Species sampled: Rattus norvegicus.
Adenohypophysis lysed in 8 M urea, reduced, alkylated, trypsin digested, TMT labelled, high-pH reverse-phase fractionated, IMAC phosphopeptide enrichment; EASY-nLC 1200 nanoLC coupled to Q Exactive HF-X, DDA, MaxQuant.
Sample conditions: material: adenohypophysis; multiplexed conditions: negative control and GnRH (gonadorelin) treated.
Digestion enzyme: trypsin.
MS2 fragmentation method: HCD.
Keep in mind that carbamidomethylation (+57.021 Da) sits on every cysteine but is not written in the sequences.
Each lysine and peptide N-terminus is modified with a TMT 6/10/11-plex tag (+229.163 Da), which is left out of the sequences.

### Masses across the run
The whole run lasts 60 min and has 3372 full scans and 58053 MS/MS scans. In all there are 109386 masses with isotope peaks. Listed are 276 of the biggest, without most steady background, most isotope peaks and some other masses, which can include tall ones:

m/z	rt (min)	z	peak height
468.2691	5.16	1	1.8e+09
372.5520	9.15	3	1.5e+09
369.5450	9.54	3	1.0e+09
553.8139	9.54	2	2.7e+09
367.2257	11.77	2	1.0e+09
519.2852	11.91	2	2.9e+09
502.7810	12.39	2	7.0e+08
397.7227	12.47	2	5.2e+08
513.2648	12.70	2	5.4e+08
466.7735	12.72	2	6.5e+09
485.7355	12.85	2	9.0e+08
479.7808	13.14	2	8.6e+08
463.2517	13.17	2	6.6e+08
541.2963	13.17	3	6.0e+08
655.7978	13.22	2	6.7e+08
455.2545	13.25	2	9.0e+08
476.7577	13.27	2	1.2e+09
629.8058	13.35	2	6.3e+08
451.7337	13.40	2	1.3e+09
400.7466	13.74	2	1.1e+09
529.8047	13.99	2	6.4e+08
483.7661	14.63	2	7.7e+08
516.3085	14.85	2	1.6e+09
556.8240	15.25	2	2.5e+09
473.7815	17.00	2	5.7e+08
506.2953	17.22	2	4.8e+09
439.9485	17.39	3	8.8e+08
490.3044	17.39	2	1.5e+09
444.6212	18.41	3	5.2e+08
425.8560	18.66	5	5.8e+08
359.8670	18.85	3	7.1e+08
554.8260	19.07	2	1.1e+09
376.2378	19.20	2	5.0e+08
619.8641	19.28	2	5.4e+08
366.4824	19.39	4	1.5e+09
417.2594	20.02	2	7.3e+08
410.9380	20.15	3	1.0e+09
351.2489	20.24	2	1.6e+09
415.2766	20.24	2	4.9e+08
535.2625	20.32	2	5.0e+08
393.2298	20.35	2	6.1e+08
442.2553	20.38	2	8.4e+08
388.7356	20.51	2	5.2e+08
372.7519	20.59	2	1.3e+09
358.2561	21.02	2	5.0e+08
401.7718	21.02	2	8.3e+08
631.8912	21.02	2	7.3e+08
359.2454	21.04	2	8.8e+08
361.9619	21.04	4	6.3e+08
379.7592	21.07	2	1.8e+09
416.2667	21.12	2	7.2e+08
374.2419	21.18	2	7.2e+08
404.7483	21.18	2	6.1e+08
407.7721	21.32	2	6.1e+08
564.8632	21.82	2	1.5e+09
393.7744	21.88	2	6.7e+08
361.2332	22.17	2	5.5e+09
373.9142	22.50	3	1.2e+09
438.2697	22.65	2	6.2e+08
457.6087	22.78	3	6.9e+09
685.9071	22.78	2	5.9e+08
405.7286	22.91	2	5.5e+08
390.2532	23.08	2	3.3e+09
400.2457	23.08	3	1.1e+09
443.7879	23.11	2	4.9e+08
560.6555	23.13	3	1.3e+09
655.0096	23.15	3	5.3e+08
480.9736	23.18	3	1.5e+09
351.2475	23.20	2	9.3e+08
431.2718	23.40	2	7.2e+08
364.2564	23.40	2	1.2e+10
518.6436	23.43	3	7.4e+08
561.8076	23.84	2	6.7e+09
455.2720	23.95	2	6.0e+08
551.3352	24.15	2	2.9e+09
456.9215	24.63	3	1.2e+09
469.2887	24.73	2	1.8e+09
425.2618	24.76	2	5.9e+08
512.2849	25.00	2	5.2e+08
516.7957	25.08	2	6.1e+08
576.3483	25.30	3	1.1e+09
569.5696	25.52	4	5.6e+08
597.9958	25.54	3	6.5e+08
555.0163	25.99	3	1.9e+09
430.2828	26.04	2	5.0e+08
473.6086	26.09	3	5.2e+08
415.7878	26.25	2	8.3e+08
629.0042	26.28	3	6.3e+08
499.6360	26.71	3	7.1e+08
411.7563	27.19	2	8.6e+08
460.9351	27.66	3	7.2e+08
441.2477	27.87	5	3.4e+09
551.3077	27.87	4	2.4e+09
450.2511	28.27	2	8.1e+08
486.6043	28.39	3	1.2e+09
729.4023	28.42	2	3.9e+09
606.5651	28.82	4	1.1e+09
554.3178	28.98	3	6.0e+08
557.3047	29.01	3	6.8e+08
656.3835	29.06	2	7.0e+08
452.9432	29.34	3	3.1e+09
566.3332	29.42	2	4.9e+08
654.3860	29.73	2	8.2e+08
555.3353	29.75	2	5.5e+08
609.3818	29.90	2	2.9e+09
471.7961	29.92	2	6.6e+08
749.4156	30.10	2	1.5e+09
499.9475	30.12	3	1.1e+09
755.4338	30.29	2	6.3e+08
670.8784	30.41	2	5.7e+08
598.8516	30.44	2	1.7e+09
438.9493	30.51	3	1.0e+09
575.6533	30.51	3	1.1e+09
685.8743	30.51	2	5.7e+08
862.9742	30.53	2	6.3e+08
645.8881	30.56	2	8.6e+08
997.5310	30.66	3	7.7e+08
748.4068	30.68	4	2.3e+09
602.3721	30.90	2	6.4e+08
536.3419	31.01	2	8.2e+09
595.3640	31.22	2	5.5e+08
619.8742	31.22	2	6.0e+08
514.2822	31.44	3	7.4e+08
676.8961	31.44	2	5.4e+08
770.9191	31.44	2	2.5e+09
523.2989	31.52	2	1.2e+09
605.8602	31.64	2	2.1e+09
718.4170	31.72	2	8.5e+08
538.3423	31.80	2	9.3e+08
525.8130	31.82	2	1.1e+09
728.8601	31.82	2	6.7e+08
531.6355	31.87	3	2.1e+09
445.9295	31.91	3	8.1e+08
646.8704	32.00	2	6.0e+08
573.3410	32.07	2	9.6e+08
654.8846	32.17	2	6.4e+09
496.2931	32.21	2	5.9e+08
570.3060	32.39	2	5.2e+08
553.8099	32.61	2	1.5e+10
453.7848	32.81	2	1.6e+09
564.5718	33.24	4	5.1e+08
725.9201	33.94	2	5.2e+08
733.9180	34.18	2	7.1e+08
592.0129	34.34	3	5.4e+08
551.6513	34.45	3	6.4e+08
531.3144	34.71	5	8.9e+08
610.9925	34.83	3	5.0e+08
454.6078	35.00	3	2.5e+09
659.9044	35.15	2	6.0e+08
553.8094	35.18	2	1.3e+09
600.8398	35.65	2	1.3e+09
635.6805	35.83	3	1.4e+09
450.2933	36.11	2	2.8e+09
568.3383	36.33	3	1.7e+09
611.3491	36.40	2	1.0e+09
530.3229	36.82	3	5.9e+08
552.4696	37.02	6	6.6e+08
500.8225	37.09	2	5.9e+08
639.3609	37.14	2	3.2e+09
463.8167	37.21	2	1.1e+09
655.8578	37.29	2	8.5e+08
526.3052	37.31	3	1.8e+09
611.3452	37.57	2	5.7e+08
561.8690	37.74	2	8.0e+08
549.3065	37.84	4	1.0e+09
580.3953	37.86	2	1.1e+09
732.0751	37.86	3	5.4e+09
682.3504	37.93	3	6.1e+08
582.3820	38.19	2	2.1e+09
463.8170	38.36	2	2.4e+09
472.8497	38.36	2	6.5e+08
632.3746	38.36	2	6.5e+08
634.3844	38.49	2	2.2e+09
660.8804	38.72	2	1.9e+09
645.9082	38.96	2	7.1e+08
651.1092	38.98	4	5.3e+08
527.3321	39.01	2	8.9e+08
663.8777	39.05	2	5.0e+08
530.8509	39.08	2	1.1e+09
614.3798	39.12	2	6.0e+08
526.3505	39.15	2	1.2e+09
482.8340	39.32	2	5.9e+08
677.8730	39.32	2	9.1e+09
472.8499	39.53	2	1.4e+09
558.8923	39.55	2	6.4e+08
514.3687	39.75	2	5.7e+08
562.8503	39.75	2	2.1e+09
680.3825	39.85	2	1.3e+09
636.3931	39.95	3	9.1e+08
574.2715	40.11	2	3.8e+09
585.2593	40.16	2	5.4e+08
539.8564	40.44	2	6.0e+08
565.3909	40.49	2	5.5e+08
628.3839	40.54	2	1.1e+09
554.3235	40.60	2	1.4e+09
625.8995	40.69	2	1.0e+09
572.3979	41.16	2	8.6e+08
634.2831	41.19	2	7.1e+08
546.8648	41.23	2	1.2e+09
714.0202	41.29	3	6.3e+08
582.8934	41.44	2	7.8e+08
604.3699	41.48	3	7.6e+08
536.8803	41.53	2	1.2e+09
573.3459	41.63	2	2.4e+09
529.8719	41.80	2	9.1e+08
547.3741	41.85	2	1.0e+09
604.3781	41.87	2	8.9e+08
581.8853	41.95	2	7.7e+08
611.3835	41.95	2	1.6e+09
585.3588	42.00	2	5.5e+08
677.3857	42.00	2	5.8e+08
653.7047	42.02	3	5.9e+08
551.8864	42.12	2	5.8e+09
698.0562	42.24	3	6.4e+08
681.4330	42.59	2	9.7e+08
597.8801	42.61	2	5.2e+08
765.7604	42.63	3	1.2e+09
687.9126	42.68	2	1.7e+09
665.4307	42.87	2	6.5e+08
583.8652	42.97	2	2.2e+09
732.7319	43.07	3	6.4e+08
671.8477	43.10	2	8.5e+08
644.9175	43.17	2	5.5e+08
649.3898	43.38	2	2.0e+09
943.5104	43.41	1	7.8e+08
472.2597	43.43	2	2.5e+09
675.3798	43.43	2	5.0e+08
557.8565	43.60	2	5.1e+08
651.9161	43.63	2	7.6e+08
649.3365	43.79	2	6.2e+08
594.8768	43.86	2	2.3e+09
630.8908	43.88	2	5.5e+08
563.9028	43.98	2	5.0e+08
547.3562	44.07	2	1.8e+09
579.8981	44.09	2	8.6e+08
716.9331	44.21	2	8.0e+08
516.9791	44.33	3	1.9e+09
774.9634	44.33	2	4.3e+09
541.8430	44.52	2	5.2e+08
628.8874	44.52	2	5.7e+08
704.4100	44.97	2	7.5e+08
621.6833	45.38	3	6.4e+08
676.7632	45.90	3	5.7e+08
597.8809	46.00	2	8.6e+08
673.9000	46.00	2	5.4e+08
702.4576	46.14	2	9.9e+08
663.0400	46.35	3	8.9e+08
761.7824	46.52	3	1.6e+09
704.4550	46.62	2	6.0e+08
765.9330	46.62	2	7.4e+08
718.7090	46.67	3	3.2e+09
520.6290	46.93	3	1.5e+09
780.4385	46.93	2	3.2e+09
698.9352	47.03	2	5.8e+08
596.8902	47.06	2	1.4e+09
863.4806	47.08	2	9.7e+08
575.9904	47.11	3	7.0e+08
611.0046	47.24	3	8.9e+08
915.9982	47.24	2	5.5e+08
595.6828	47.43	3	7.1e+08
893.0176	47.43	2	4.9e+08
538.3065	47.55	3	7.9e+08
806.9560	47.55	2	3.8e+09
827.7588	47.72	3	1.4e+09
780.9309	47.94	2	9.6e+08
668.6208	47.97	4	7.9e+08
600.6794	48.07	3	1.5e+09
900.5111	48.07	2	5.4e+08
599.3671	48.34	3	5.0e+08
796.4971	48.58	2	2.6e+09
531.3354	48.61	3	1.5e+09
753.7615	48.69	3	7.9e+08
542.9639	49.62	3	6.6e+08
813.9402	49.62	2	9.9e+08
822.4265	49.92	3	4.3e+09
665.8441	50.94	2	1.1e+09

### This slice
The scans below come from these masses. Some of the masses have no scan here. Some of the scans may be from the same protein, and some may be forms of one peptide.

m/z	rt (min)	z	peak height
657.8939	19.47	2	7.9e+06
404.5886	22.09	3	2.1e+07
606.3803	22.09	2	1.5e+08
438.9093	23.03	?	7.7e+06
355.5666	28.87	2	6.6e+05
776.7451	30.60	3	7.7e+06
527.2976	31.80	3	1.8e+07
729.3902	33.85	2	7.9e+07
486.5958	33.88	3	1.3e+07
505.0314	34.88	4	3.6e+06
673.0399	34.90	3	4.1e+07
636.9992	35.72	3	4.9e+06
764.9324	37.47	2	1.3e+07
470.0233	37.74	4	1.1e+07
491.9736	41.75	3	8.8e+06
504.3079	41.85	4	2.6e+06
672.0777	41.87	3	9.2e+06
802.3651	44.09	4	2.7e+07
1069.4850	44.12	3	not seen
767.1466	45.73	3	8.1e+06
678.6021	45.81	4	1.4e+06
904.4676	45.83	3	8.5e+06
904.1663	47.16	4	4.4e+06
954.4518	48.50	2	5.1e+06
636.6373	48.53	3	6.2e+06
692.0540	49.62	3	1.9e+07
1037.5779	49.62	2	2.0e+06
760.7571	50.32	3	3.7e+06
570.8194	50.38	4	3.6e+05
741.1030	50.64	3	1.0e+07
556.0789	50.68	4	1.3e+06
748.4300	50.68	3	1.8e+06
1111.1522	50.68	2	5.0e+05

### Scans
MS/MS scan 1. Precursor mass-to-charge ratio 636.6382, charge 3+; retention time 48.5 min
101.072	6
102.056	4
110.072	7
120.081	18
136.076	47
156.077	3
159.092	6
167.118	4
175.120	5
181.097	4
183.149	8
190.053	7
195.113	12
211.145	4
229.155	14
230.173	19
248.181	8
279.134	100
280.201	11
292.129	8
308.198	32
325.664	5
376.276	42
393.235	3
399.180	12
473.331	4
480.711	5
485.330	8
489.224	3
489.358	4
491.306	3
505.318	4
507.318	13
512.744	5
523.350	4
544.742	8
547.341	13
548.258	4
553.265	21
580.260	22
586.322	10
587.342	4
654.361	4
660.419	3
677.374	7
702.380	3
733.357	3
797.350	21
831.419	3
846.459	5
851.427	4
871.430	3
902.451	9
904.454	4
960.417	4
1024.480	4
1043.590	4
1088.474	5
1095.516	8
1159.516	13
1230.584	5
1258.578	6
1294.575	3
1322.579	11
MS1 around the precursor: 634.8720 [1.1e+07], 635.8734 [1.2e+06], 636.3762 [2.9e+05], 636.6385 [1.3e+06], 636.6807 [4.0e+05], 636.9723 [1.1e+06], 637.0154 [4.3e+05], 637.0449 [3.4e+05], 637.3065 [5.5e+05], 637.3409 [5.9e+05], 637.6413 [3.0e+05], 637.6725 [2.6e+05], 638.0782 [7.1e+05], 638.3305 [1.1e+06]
Labelled peaks: immonium Q 101.07, immonium Y 136.08, y_2 279.13, int(PPL) 308.20, b_1 393.24, b_2 553.27, y_5 586.32, b_4-CH4SO 733.36, b_4 797.35, b_5 960.42, b_6-CH4SO 1024.48, b_6 1088.47, b_7-CH4SO 1095.52, b_7 1159.52, y_10 1258.58, a_8 1294.58, b_8 1322.58
Candidates:
1) YCPM[Oxidation]YQAYPPLPY 95%
From: Alpha-1-macroglobulin (A1m, Q63041)

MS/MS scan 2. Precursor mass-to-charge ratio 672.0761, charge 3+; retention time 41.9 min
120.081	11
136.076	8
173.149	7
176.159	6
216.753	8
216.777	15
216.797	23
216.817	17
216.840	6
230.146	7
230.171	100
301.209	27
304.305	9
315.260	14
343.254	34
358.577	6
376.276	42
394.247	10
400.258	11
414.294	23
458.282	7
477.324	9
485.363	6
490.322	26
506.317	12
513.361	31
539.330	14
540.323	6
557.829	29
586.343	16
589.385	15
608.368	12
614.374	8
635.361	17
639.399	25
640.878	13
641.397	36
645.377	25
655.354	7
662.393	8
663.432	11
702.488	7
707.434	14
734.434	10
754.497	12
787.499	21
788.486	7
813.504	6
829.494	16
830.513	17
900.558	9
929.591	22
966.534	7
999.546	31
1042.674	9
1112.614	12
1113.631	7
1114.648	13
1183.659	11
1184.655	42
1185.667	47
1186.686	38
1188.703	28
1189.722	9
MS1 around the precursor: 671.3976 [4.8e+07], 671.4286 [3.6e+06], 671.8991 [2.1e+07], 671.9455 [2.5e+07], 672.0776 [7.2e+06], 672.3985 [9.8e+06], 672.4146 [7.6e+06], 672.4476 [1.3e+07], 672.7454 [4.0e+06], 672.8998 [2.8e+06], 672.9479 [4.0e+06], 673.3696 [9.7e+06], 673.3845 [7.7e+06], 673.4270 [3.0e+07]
Labelled peaks: whole tag 230.17, y_1 376.28, y_5++ 394.25, b_3++ 400.26, y_2 490.32, b_6++ 557.83, y_9++ 608.37, b_7++ 614.37, y_5 787.50, y_6 900.56, b_6 1114.65
Candidates:
1) KPDSLDLPSLNK 90%
From: Leucine rich repeats and calponin homology domain containing 2 (Lrch2, A0ABK0LZI9)
Probable second peptide in the scan: LYEVMTK, charge 2, m/z 671.40; its peaks: y_2 477.32, b_2 506.32, b_3 635.36, y_4 707.43, b_4 734.43, y_6 999.55

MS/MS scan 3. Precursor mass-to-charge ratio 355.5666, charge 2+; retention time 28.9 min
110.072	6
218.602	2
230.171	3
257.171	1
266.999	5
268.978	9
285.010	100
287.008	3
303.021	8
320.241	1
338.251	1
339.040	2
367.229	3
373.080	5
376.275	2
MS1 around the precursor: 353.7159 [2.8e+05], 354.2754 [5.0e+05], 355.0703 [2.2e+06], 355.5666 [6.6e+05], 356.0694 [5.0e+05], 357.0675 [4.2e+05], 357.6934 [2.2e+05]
Labelled peaks: none
Candidates: no peptide assigned

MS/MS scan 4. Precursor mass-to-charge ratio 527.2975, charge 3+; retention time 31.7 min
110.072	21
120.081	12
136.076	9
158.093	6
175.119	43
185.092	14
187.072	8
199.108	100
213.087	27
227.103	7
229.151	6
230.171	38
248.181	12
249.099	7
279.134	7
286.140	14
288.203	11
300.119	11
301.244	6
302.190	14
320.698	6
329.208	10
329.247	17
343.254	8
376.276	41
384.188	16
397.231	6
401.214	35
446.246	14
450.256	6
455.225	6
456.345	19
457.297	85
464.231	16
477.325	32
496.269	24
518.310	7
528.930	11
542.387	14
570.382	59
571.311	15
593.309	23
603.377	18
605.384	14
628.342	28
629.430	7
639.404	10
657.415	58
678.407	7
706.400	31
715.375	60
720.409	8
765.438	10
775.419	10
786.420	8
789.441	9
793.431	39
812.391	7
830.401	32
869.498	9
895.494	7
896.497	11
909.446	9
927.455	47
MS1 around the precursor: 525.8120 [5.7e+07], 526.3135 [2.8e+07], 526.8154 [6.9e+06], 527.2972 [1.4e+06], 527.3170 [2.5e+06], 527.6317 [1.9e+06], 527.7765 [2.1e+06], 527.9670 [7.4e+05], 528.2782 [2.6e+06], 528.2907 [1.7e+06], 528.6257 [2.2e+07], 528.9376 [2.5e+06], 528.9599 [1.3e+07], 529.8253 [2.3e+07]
Labelled peaks: whole tag 230.17, b_1 343.25, y_1 376.28, b_2 456.35, y_2 477.33, b_3 603.38, y_4 605.38, y_5 720.41, b_5 789.44
Candidates:
1) ILM[Oxidation]ADADGATK 90%
From: Dolichyl-phosphate beta-glucosyltransferase (Alg5, A6JVD5)

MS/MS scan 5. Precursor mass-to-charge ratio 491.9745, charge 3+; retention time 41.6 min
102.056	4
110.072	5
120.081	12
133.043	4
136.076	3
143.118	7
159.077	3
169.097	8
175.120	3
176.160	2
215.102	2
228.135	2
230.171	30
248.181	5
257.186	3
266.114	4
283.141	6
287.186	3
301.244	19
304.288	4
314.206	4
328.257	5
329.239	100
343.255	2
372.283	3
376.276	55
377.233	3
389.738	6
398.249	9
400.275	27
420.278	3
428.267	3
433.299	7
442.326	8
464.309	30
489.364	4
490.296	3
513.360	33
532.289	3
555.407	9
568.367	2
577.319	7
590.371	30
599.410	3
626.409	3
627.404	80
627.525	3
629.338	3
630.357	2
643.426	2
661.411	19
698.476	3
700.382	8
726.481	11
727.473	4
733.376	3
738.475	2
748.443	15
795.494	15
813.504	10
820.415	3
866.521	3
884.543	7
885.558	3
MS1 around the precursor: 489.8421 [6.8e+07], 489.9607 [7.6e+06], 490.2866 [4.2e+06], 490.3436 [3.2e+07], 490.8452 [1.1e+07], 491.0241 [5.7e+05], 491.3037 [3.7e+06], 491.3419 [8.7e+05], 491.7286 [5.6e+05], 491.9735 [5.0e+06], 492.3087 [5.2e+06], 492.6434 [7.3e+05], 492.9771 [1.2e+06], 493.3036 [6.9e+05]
Labelled peaks: int(SA) 159.08, int(VD) 215.10, int(LN) 228.14, whole tag 230.17, a_2 372.28, y_1 376.28, b_2 400.28, b_3 513.36, y_3 590.37, a_4 599.41, b_4 627.40, y_4 661.41, y_5 748.44, b_6-H2O 795.49, b_6 813.50, b_7 884.54
Candidates:
1) GILNVSAVDK 99%
From: Heat shock cognate 71 kDa protein (Hspa8, P63018)

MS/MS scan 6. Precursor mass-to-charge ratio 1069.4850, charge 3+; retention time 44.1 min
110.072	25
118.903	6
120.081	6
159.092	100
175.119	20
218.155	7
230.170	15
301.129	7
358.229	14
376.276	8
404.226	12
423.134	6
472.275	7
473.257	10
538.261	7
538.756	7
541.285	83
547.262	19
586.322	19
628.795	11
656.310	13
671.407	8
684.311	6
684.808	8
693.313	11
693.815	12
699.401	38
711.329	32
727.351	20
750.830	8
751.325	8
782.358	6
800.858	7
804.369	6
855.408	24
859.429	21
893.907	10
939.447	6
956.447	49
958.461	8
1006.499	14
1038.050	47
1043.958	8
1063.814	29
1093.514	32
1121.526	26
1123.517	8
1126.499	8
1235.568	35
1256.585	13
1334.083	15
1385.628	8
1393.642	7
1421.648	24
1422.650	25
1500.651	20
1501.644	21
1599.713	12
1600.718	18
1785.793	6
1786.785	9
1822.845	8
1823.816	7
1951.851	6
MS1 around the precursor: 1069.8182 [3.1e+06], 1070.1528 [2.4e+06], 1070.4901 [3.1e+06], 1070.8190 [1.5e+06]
Labelled peaks: immonium H 110.07, immonium F 120.08, immonium W 159.09, y_1 175.12, whole tag 230.17, int(NW) 301.13, b_1 358.23, y_4 404.23, int(CFD) 423.13, b_2 472.28, y_10-H2O++ 538.26, y_5 541.29, y_10++ 547.26, b_3 586.32, y_11++ 628.80, y_6 656.31, a_4 671.41, y_12-H2O++ 684.31, y_12-NH3++ 684.81, y_12++ 693.31, y_12++ iso1 693.82, b_4 699.40, y_7 727.35, y_13++ 750.83, y_13++ iso1 751.33, y_8 855.41, b_5 859.43, y_9 956.45, b_6 1006.50, p-NH3+++ 1063.81, y_10 1093.51, b_7 1121.53, b_8 1235.57, y_11 1256.59, y_12 1385.63, b_9 1421.65, b_9 iso1 1422.65, y_13 1500.65, y_13 iso1 1501.64, y_14 1599.71, y_14 iso1 1600.72, y_15 1785.79, y_15 iso1 1786.79
Candidates:
1) QNNICFDNWWVDEYHTQADHSAAR 99%
From: Alpha-1-macroglobulin (A1m, Q63041)

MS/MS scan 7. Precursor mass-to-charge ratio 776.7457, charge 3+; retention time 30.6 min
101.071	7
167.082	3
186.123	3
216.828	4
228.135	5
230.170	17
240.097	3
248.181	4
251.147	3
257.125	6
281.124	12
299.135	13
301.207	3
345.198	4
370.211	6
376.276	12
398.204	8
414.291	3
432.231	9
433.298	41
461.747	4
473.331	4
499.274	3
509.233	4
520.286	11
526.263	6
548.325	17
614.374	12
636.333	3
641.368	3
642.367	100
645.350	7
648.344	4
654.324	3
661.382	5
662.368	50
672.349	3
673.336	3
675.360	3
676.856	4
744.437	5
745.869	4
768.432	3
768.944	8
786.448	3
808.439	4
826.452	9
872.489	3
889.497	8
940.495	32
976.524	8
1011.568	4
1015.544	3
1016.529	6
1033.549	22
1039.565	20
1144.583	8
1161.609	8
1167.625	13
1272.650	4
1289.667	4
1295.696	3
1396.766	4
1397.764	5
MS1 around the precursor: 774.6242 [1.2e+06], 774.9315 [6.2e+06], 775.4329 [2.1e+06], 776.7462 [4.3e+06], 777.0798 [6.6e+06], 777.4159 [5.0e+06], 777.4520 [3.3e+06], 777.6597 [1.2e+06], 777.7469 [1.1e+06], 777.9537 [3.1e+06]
Labelled peaks: immonium Q 101.07, int(VQ) 228.14, whole tag 230.17, int(QQ) 257.13, int(PSN-H2O) 281.12, int(PSN) 299.14, b_1 345.20, y_1 376.28, int(PSNV) 398.20, b_2 432.23, y_2 433.30, int(PSNVQ) 526.26, y_3 548.33, a_4 614.37, y_10-H2O++ 636.33, b_4 642.37, int(PSNVQQ) 654.32, y_4 662.37, b_6-H2O 808.44, b_6 826.45, y_6 889.50, b_7 940.50, y_7 976.52, a_8 1011.57, y_8-H2O 1015.54, y_8-NH3 1016.53, y_8 1033.55, b_8 1039.57, y_9-NH3 1144.58, y_9 1161.61, b_9 1167.63, y_10-NH3 1272.65, y_10 1289.67
Candidates:
1) DSPLPSNVQQGSNINDGK 99%
From: TBC1 domain family member 8B (Tbc1d8b, A0A0G2K9M5)

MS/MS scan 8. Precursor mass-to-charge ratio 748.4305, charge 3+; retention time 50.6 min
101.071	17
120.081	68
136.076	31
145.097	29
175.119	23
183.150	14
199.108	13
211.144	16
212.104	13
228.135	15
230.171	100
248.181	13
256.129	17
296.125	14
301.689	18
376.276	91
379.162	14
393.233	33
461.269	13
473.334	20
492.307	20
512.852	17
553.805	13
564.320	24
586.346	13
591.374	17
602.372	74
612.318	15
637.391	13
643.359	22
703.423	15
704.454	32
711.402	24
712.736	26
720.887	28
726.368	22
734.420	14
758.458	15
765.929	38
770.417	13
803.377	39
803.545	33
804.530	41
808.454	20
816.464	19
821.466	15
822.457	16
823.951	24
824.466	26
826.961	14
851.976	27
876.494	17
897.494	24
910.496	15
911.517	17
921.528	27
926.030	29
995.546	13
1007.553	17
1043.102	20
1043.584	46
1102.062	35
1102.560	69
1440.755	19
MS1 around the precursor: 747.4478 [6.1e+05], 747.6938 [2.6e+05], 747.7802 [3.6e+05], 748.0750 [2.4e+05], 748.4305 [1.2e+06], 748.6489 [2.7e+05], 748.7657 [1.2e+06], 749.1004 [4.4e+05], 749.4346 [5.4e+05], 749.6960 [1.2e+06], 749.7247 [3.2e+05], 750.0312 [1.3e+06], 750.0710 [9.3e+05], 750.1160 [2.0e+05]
Labelled peaks: immonium Y 136.08, int(AGV) 228.14, whole tag 230.17, y_3++ 301.69, y_1 376.28, b_1 393.23, b_2 492.31, b_3 591.37, y_3 602.37, b_4 704.45, y_11++ 720.89, y_5 758.46, y_12++ 770.42, y_13++ 826.96, y_14++ 876.49, y_15++ 926.03, y_11 1440.76
Candidates:
1) YVVLVPSELYAGVPEK, carrying a sodium ion in place of a proton (+21.982 Da) at an undetermined site 90%
From: Alpha-1-macroglobulin (A1m, Q63041)

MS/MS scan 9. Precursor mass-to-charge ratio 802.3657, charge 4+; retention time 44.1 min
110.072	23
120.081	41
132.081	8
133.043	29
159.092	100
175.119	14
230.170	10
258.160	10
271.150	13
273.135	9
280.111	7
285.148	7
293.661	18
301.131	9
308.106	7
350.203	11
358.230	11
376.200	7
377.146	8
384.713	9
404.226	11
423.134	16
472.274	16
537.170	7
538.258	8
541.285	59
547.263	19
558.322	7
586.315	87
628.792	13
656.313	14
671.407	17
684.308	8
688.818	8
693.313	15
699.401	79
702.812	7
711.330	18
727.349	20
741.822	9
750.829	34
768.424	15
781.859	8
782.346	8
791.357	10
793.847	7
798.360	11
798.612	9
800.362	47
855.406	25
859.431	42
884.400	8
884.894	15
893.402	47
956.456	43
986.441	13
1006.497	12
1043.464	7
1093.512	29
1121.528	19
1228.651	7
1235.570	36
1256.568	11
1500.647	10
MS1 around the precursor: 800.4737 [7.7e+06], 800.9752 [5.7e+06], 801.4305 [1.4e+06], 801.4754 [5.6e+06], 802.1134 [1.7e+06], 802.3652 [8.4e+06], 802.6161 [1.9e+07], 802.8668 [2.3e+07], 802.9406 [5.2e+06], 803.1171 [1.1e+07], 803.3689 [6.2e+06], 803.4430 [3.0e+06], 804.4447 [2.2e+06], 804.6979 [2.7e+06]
The same neutral mass as scan 6, at another charge and at about the same time. The peaks in common include scan 6's y_9, y_10, y_10++, y_11, y_11++, y_12++, y_13 and y_13++.
Labelled peaks: immonium H 110.07, immonium F 120.08, immonium C(cam) 133.04, immonium W 159.09, y_1 175.12, whole tag 230.17, int(NW-CO) 273.14, int(CF-CO) 280.11, int(NW) 301.13, int(CF) 308.11, b_1 358.23, int(FDN) 377.15, y_4 404.23, int(CFD) 423.13, b_2 472.27, y_10-H2O++ 538.26, y_5 541.29, y_10++ 547.26, a_3 558.32, b_3 586.32, y_11++ 628.79, y_6 656.31, a_4 671.41, y_12-H2O++ 684.31, y_12++ 693.31, b_4 699.40, y_7 727.35, y_13-H2O++ 741.82, y_13++ 750.83, y_14-H2O++ 791.36, y_14++ 800.36, y_8 855.41, b_5 859.43, y_15-H2O++ 884.40, y_15-NH3++ 884.89, y_15++ 893.40, y_9 956.46, y_16++ 986.44, b_6 1006.50, y_17++ 1043.46, y_10 1093.51, b_7 1121.53, b_8 1235.57, y_11 1256.57, y_13 1500.65
Candidates:
1) QNNICFDNWWVDEYHTQADHSAAR 99%
From: Alpha-1-macroglobulin (A1m, Q63041)

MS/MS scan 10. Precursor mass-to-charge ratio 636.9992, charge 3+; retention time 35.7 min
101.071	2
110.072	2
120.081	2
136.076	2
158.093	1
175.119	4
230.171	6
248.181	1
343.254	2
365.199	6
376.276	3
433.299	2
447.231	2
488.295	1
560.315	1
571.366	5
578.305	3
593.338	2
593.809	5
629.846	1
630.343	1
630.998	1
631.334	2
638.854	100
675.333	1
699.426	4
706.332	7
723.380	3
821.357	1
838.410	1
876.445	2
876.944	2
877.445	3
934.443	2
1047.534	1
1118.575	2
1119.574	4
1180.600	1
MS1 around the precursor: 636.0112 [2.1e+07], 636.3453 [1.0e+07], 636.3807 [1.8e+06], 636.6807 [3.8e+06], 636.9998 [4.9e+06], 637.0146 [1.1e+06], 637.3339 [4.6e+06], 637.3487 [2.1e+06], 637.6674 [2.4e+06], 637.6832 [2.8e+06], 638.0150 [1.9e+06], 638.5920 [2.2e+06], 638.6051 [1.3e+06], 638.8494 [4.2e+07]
Labelled peaks: immonium Q 101.07, immonium Y 136.08, y_1-NH3 158.09, y_1 175.12, whole tag 230.17, b_4++ 365.20, y_4 447.23, y_5 560.32, b_8++ 593.81, p-H2O+++ 631.00, p-H2O+++ iso1 631.33, b_9++ 675.33, y_6 723.38, y_7 838.41, y_10 1180.60
Candidates:
1) MRPDTLQDYIGQSR 90%
From: ATPase WRNIP1 (Wrnip1, Q8CG07)

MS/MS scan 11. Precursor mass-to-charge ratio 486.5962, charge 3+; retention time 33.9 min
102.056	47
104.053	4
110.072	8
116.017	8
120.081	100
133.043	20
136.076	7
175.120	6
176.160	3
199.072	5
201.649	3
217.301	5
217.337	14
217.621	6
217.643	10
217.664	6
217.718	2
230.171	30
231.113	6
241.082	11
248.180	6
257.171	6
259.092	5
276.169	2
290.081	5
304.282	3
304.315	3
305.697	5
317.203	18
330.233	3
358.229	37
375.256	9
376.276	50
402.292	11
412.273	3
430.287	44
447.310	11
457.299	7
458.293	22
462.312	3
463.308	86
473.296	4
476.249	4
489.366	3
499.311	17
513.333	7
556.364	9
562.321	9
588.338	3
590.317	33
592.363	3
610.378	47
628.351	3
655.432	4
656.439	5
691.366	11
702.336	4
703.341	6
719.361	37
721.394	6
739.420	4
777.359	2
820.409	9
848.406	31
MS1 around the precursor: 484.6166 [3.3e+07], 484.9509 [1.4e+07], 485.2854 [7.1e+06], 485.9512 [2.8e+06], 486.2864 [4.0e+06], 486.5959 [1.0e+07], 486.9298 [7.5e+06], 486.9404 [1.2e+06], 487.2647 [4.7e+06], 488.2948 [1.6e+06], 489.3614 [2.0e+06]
Labelled peaks: immonium E 102.06, immonium F 120.08, immonium C(cam) 133.04, whole tag 230.17, int(EE-H2O) 241.08, int(EE) 259.09, int(CE) 290.08, b_1 317.20, y_1 376.28, a_2 402.29, b_2-H2O 412.27, b_2 430.29, y_2 463.31, a_3 562.32, b_3 590.32, y_3-H2O 592.36, y_3 610.38, a_4 691.37, b_4 719.36, y_4 739.42, a_5 820.41, b_5 848.41
Candidates:
1) SICEEFSK 99%
From: Alpha-1-macroglobulin (A1m, Q63041)

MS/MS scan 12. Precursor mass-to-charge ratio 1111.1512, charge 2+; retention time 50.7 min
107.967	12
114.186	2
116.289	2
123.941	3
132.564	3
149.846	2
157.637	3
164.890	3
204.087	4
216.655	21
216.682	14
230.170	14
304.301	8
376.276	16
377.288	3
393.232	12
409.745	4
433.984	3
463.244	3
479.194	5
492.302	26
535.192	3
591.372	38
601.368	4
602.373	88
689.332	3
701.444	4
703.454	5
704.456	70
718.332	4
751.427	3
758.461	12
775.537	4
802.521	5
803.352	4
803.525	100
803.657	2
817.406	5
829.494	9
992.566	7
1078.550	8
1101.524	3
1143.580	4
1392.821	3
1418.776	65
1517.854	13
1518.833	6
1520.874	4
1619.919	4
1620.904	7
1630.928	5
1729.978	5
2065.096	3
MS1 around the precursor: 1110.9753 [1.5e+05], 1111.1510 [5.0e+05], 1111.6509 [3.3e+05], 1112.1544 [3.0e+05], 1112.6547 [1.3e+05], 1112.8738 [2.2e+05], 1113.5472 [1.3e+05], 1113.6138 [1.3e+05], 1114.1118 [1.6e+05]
Relative to scan 8, this peptide measures about 21.98 Da lighter. The peaks in common include that scan's b_1, b_2, b_3, b_4, y_1, y_3 and y_5. Moved by the same mass: that scan's y_11 to 1418.78.
Labelled peaks: whole tag 230.17, y_1 376.28, b_1 393.23, b_2 492.30, b_3 591.37, y_3 602.37, y_4 701.44, b_4 704.46, y_5 758.46, b_5 803.53, y_6 829.49, y_7 992.57, b_10 1392.82, y_11 1418.78, y_12 1517.85, b_12 1520.87, b_13 1619.92, y_13 1630.93, y_14 1729.98
Candidates:
1) YVVLVPSELYAGVPEK 99%
From: Alpha-1-macroglobulin (A1m, Q63041)

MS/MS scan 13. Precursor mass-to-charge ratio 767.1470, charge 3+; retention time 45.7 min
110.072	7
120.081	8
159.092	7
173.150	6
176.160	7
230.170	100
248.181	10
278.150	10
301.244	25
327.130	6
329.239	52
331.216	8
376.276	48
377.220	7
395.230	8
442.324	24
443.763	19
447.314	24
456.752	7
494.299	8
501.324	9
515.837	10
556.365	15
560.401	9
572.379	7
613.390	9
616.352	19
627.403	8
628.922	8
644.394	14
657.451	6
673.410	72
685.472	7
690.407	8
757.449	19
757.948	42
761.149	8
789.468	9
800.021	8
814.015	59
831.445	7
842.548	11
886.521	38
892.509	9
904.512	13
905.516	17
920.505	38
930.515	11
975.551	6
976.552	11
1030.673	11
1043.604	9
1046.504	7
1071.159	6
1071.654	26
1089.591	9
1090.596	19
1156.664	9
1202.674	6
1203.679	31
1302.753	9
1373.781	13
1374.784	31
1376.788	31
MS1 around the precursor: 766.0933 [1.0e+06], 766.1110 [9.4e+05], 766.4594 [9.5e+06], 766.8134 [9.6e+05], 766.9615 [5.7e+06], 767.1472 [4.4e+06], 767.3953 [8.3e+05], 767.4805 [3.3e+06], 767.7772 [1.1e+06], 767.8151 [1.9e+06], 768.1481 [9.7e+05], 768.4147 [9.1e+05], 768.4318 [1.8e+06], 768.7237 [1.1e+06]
Labelled peaks: whole tag 230.17, b_1 331.22, y_1 376.28, y_2 447.31, b_3 501.32, y_5++ 515.84, y_6++ 572.38, b_4 616.35, y_7++ 628.92, y_4 673.41, y_8++ 685.47, p-H2O+++ 761.15, b_11++ 814.02, b_6 831.45, y_11++ 842.55, b_7 930.52, y_5 1030.67, b_8 1043.60
Candidates:
1) TAVDQSVLLLKPEAK 99%
From: Alpha-1-macroglobulin (A1m, Q63041)

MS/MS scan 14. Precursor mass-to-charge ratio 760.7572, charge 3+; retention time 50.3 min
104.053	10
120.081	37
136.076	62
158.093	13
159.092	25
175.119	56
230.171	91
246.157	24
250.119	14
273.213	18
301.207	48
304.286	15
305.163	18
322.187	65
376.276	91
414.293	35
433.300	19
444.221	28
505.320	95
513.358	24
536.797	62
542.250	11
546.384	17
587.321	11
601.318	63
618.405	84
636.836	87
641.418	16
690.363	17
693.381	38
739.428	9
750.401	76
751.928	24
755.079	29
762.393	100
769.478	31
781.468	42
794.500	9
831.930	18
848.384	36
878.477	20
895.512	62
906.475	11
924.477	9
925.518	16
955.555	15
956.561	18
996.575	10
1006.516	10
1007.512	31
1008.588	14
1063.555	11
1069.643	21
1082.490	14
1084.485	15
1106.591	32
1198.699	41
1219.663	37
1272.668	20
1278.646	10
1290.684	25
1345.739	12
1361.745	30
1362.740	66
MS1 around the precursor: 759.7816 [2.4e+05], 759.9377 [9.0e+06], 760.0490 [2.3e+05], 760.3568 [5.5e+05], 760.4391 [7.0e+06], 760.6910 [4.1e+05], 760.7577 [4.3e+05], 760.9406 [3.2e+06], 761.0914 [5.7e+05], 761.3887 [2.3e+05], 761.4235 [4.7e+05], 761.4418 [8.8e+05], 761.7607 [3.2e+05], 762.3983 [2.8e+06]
Labelled peaks: immonium M 104.05, immonium Y 136.08, whole tag 230.17, y_1 376.28, y_2 505.32, b_7++ 536.80, b_8++ 601.32, y_3 618.41, b_9++ 636.84, b_10++ 693.38, b_11++ 750.40, p-NH3+++ 755.08, y_4 781.47, b_12++ 831.93, y_5-NH3 878.48, y_5 895.51, y_6 1008.59, b_9 1272.67
Candidates:
1) RLPVMMDEALNYLEK 99%
From: Dolichyl-phosphate beta-glucosyltransferase (Alg5, A6JVD5)

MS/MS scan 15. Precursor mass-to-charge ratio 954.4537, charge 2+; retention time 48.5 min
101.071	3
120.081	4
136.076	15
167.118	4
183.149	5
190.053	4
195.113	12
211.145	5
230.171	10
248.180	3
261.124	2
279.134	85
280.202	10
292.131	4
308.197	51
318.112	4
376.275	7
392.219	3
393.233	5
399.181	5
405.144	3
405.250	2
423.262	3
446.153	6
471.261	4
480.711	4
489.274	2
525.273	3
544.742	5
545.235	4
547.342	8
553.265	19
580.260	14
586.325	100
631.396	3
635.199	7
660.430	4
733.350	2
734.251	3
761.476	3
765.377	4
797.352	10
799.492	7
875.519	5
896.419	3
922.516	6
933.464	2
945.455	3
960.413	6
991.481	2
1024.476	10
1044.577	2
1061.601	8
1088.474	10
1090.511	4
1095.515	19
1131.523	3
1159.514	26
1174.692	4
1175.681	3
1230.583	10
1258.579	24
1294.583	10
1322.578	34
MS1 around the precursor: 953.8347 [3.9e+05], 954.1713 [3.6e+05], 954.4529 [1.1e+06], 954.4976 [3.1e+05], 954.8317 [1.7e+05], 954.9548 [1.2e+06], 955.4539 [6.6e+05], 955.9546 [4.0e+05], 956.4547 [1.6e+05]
Same neutral mass as scan 1, at another charge and at about the same time. Shared peaks include that scan's b_4, b_5, b_6, b_7, b_8, y_2, y_5 and y_10.
Labelled peaks: immonium Q 101.07, immonium Y 136.08, int(PP-CO) 167.12, int(PL-CO) 183.15, int(PP) 195.11, int(PL) 211.15, whole tag 230.17, y_2-H2O 261.12, y_2 279.13, int(YQ) 292.13, int(PPL) 308.20, y_3 392.22, b_1 393.23, int(PPLP) 405.25, y_4-H2O 471.26, y_4 489.27, a_2 525.27, b_2 553.27, y_5 586.33, b_4-CH4SO 733.35, b_4 797.35, b_5-CH4SO 896.42, b_5 960.41, b_6-CH4SO 1024.48, b_6 1088.47, b_7-CH4SO 1095.52, a_7 1131.52, b_7 1159.51, y_10 1258.58, a_8 1294.58, b_8 1322.58
Candidates:
1) YCPM[Oxidation]YQAYPPLPY 90%
2) YCP[Oxidation]MYQAYPPLPY 10%
From: Alpha-1-macroglobulin (A1m, Q63041)

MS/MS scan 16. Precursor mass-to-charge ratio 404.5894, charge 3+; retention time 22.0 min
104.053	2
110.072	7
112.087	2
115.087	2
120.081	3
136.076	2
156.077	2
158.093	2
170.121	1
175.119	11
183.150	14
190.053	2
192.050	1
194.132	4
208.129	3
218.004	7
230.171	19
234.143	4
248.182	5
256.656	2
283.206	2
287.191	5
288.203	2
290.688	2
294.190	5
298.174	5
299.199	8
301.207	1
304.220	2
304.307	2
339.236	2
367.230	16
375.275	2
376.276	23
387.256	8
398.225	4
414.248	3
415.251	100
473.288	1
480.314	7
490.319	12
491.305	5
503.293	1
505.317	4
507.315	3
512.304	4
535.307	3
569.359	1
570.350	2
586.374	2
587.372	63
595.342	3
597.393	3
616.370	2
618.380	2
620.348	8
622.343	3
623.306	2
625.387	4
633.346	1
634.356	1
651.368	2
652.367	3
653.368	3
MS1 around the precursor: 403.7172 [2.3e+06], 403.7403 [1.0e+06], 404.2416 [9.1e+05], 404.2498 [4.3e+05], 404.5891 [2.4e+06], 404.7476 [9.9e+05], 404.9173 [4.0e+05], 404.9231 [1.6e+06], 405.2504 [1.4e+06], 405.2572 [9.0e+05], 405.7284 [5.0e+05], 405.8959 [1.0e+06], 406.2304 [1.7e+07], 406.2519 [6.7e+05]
Labelled peaks: whole tag 230.17, b_1 287.19, y_3++ 294.19, y_1 376.28, a_2 387.26, b_2-NH3 398.23, b_2 415.25, y_2-NH3 473.29, y_2 490.32, b_3 512.30, y_3-H2O 569.36, y_3-NH3 570.35, y_3 587.37, a_4 597.39, b_4 625.39
Candidates:
1) GQPIPNK 95%
2) GQPLPNK 5%
From: Alpha-1-macroglobulin (A1m, Q63041) (or a close relative)

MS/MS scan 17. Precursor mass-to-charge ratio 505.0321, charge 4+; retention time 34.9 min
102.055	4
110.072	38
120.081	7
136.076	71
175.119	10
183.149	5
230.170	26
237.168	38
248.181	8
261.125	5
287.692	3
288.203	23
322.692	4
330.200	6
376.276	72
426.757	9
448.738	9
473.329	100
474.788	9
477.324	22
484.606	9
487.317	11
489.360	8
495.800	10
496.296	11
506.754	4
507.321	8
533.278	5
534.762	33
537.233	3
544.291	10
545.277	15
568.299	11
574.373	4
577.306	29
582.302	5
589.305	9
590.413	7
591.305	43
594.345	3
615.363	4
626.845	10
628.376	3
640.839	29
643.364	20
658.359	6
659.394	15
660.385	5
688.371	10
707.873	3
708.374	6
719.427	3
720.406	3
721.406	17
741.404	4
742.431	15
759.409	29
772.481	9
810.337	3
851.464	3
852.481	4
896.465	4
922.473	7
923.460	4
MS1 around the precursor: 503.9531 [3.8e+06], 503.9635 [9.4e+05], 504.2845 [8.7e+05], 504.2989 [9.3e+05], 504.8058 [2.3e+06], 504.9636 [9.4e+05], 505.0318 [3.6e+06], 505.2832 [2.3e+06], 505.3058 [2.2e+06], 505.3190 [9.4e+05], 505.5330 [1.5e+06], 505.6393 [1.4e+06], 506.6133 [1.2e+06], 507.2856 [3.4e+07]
Labelled peaks: immonium E 102.06, immonium H 110.07, immonium Y 136.08, whole tag 230.17, y_2++ 237.17, y_3++ 287.69, y_1 376.28, b_6++ 448.74, y_2 473.33, b_8++ 534.76, b_3 545.28, y_3 574.37, b_9-H2O++ 582.30, b_9++ 591.31, b_10++ 640.84, b_4 658.36, y_4-H2O 719.43, b_5-H2O 741.40, b_5 759.41, b_6 896.47
Candidates:
1) AEDITHN[Deamidated]GIVYTPK 95%
From: Alpha-1-macroglobulin (A1m, Q63041)

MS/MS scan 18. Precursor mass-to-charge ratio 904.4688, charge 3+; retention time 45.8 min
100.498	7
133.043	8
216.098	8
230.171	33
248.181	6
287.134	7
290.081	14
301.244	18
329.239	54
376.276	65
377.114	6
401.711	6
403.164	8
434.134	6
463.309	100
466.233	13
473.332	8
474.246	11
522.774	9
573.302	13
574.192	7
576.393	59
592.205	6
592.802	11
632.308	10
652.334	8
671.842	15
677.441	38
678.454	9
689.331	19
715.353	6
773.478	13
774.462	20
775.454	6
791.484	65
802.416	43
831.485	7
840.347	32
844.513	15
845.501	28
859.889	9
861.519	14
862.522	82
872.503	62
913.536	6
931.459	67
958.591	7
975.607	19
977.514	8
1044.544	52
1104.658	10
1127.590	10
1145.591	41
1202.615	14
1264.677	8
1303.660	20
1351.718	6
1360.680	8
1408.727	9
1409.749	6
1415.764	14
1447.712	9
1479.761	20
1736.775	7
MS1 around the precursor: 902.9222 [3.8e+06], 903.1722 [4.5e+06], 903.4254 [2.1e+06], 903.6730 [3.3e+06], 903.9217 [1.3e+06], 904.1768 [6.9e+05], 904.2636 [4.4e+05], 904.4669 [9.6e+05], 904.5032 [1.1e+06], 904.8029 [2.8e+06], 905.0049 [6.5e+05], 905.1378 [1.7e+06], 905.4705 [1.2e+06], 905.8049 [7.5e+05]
Labelled peaks: immonium C(cam) 133.04, int(NT) 216.10, whole tag 230.17, int(ANT) 287.13, int(CE) 290.08, y_1 376.28, int(SCE) 377.11, int(CEI) 403.16, int(GSCE) 434.13, y_2 463.31, b_2 474.25, y_3 576.39, b_4 632.31, y_4 677.44, b_5 689.33, y_5-H2O 773.48, y_5-NH3 774.46, y_5 791.48, b_6 802.42, y_6-H2O 844.51, y_6-NH3 845.50, y_6 862.52, b_7 931.46, y_7 975.61, b_8 1044.54, y_8 1104.66, b_9-H2O 1127.59, b_9 1145.59, b_10 1202.62, y_9 1264.68, b_11 1303.66, y_10 1351.72, b_12 1360.68, y_11 1408.73, b_13 1447.71, b_15 1736.78
Candidates:
1) EDGTGIELTGTGSCEIANTLSK 99%
From: Alpha-1-macroglobulin (A1m, Q63041)

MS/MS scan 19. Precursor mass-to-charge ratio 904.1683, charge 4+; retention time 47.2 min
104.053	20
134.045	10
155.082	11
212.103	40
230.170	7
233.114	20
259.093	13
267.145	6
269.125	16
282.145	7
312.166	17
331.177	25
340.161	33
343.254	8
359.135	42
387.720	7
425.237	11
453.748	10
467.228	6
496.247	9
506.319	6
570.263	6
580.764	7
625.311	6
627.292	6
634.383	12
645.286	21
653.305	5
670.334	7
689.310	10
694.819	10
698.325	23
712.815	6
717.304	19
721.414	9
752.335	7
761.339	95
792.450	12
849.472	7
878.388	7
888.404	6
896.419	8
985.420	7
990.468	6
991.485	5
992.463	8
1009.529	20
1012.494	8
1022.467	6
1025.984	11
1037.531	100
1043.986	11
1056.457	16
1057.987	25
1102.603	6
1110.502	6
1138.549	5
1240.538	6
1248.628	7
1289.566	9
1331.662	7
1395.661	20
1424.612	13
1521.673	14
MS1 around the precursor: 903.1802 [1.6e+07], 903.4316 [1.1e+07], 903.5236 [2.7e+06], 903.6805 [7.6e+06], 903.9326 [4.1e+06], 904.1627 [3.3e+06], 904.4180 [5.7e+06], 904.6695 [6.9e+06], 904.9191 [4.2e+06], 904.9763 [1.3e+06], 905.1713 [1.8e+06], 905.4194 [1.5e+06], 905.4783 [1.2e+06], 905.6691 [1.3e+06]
Labelled peaks: immonium M 104.05, y_1 134.05, int(PGG) 212.10, whole tag 230.17, y_2 233.11, int(PGGG) 269.13, int(PPS) 282.15, int(PGGGA) 340.16, b_1 343.25, int(PPSGGA) 467.23, b_2 506.32, b_3 634.38, b_4 721.41, b_5 792.45, b_6 849.47, b_8 1037.53, y_13 1240.54, b_11 1248.63, b_12-CH4SO 1331.66, b_12 1395.66, y_15 1424.61, y_16 1521.67
Candidates:
1) LYQSAGGMPGGM[Oxidation]PGGFPGGGAPPSGGASSGPTIEEVD + a sodium ion in place of a proton (+21.982 Da) (site open) 25%
2) LYQSAGGMP[Oxidation]GGMPGGFPGGGAPPSGGASSGPTIEEVD with a sodium ion in place of a proton (+21.982 Da); the site is not settled 10%
3) something else 65%
From: Heat shock cognate 71 kDa protein (Hspa8, P63018), if the peptide is right

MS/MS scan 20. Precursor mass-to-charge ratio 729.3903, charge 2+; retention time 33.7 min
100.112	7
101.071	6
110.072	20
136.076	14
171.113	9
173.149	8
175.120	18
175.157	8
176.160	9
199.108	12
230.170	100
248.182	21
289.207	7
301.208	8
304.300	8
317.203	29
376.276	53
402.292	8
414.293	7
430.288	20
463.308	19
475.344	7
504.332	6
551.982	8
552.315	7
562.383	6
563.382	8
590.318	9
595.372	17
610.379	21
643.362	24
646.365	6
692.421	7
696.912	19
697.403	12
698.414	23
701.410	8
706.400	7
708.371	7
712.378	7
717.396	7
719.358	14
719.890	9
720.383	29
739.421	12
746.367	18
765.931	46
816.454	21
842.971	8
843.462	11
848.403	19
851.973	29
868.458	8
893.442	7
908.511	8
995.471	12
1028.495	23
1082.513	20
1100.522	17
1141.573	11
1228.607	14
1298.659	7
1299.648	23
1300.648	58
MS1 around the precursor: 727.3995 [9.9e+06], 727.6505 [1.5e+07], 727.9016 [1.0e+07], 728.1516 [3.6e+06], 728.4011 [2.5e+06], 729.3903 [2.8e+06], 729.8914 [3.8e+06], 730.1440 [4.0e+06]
Same neutral mass as scan 11, at another charge and at about the same time. The peaks in common include scan 11's b_2, b_3, b_4, b_5, y_1, y_2, y_3 and y_4.
Labelled peaks: whole tag 230.17, a_1 289.21, b_1 317.20, y_1 376.28, a_2 402.29, b_2 430.29, y_2 463.31, b_3 590.32, y_3 610.38, b_4 719.36, p-H2O++ 720.38, y_4 739.42, b_5 848.40, y_5 868.46, b_6 995.47, y_6 1028.50, b_7 1082.51, y_7 1141.57
Candidates:
1) SICEEFSK 99%
From: Alpha-1-macroglobulin (A1m, Q63041)

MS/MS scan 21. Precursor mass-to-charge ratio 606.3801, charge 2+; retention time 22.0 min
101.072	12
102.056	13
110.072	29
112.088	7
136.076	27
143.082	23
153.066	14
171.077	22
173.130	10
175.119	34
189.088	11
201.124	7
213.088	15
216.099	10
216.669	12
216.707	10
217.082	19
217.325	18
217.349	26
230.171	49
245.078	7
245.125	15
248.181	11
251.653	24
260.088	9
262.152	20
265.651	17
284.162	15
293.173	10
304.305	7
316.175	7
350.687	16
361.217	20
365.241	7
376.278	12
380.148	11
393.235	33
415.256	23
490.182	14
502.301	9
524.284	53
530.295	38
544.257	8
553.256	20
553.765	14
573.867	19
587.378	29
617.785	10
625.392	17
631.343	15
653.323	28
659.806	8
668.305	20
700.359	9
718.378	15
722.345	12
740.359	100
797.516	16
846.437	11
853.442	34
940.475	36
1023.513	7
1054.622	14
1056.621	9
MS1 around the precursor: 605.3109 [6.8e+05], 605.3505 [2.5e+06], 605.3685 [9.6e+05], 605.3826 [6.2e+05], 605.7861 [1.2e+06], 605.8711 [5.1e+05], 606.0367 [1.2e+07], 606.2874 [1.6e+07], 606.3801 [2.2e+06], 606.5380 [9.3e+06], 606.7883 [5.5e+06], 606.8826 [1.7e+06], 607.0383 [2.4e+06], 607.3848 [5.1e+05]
Same neutral mass as scan 16, at another charge and at about the same time. The peaks in common include that scan's b_2, b_4, y_1 and y_3.
Labelled peaks: immonium Q 101.07, whole tag 230.17, y_1 376.28, b_2 415.26, y_3 587.38, b_4 625.39, y_5 797.52
Candidates:
1) GQPIPNK 70%
2) something else 30%
From: Alpha-1-macroglobulin (A1m, Q63041) (or a close relative), if the peptide is right

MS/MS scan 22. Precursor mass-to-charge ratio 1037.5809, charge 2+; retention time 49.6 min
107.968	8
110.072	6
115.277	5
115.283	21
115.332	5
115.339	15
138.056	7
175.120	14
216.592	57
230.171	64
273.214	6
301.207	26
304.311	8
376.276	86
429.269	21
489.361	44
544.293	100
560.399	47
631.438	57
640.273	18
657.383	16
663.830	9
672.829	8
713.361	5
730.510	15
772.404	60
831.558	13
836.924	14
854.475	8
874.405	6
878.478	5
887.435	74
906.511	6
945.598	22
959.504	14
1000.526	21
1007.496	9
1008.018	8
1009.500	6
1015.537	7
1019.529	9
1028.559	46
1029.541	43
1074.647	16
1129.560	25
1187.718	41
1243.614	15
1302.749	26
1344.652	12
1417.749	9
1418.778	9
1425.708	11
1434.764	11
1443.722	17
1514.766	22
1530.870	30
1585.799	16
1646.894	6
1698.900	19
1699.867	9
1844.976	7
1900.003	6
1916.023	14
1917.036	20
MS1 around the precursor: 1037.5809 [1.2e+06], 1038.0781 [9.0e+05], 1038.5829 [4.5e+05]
Labelled peaks: whole tag 230.17, a_1 273.21, b_1 301.21, y_1 376.28, b_2 429.27, y_2 489.36, b_3 544.29, y_3 560.40, y_4 631.44, b_4 657.38, y_5 730.51, b_5 772.40, y_6 831.56, y_14-H2O++ 878.48, b_6 887.44, y_7 945.60, b_7 1000.53, p-H2O++ 1028.56, y_8 1074.65, b_8 1129.56, y_9 1187.72, b_9 1243.61, y_10 1302.75, b_10 1344.65, b_11-H2O 1425.71, b_11 1443.72, b_12 1514.77, y_12 1530.87, b_13 1585.80, b_14 1698.90
Candidates:
1) AQDLDDLENTVAALK 99%
From: Leucine zipper transcription factor-like protein 1 (Lztfl1, Q562C6)

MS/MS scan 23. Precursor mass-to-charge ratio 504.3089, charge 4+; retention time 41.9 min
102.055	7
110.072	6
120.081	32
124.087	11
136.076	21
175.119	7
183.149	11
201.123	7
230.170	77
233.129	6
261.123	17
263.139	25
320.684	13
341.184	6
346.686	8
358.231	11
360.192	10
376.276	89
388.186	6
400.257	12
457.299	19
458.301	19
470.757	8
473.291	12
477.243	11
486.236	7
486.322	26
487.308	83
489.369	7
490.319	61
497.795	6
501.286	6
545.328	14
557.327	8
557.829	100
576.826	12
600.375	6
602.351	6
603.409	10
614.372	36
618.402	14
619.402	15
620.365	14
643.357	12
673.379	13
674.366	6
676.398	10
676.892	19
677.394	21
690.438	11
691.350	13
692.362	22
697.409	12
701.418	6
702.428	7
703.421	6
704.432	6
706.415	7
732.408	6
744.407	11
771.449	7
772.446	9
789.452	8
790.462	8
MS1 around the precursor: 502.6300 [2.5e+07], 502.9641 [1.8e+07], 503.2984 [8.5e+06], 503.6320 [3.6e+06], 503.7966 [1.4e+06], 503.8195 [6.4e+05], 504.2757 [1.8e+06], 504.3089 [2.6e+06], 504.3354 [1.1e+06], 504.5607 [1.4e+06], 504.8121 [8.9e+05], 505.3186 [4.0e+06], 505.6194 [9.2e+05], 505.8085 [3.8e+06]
The same neutral mass as scan 2, at another charge and at about the same time. Recurring here: scan 2's b_3++, b_6++, b_7++, y_1 and y_2.
Labelled peaks: whole tag 230.17, y_1 376.28, b_3++ 400.26, y_2-NH3 473.29, y_2 490.32, b_6++ 557.83, y_3 603.41, b_7++ 614.37, y_4 690.44, b_9-H2O++ 697.41, b_9++ 706.42
Candidates:
1) KPDSLDLPSLNK 99%
From: Leucine rich repeats and calponin homology domain containing 2 (Lrch2, A0ABK0LZI9)

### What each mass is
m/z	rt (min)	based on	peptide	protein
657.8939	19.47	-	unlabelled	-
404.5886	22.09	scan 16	GQPIPNK	A1m (or a close relative)
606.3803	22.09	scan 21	GQPIPNK (uncertain)	A1m (or a close relative), if the peptide is right
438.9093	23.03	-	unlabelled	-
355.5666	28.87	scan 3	unlabelled	-
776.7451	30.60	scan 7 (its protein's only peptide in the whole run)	DSPLPSNVQQGSNINDGK	Tbc1d8b (rests on one peptide)
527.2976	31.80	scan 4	ILM[Oxidation]ADADGATK	Alg5
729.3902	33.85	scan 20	SICEEFSK	A1m
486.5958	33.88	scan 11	SICEEFSK	A1m
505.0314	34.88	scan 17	AEDITHN[Deamidated]GIVYTPK	A1m
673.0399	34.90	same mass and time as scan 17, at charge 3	AEDITHN[Deamidated]GIVYTPK	A1m
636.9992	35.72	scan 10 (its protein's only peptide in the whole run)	MRPDTLQDYIGQSR	Wrnip1 (rests on one peptide)
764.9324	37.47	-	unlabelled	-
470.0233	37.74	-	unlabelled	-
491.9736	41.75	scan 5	GILNVSAVDK	Hspa8
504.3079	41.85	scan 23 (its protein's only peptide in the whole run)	KPDSLDLPSLNK	Lrch2 (rests on one peptide)
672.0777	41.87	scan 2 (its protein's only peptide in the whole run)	KPDSLDLPSLNK	Lrch2 (rests on one peptide)
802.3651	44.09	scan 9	QNNICFDNWWVDEYHTQADHSAAR	A1m
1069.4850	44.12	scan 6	QNNICFDNWWVDEYHTQADHSAAR	A1m
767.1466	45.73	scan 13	TAVDQSVLLLKPEAK	A1m
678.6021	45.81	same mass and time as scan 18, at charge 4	EDGTGIELTGTGSCEIANTLSK	A1m
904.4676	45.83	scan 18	EDGTGIELTGTGSCEIANTLSK	A1m
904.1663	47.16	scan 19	LYQSAGGMPGGM[Oxidation]PGGFPGGGAPPSGGASSGPTIEEVD and a sodium ion in place of a proton (+21.982 Da), position not fixed by the fragments (only a guess)	Hspa8, if the peptide is right
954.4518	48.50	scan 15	YCPM[Oxidation]YQAYPPLPY (site uncertain)	A1m
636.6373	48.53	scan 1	YCPM[Oxidation]YQAYPPLPY	A1m
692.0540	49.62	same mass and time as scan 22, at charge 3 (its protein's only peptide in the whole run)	AQDLDDLENTVAALK	Lztfl1 (rests on one peptide)
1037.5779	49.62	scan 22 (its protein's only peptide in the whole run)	AQDLDDLENTVAALK	Lztfl1 (rests on one peptide)
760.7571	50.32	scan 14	RLPVMMDEALNYLEK	Alg5
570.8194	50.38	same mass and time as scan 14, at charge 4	RLPVMMDEALNYLEK	Alg5
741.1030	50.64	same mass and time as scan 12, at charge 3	YVVLVPSELYAGVPEK	A1m
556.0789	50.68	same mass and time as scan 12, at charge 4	YVVLVPSELYAGVPEK	A1m
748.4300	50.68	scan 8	YVVLVPSELYAGVPEK + a sodium ion in place of a proton (+21.982 Da) (site open)	A1m
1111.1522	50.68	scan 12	YVVLVPSELYAGVPEK	A1m

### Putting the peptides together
- Scans 1, 6, 8, 9, 11, 12, 13, 15, 16, 17, 18 and 20: 8 peptides of Alpha-1-macroglobulin (A1m, Q63041). These scans cover residues 31-46, 284-291, 327-348, 375-381, 426-449, 597-611, 645-658 and 688-700 of its 1500 residues. 1 of the peptides could also come from a close relative. Scan 21 may belong here too.
- Scans 4 and 14: 2 peptides of Dolichyl-phosphate beta-glucosyltransferase (Alg5, A6JVD5). These scans cover residues 79-93 and 159-169 of its 324 residues.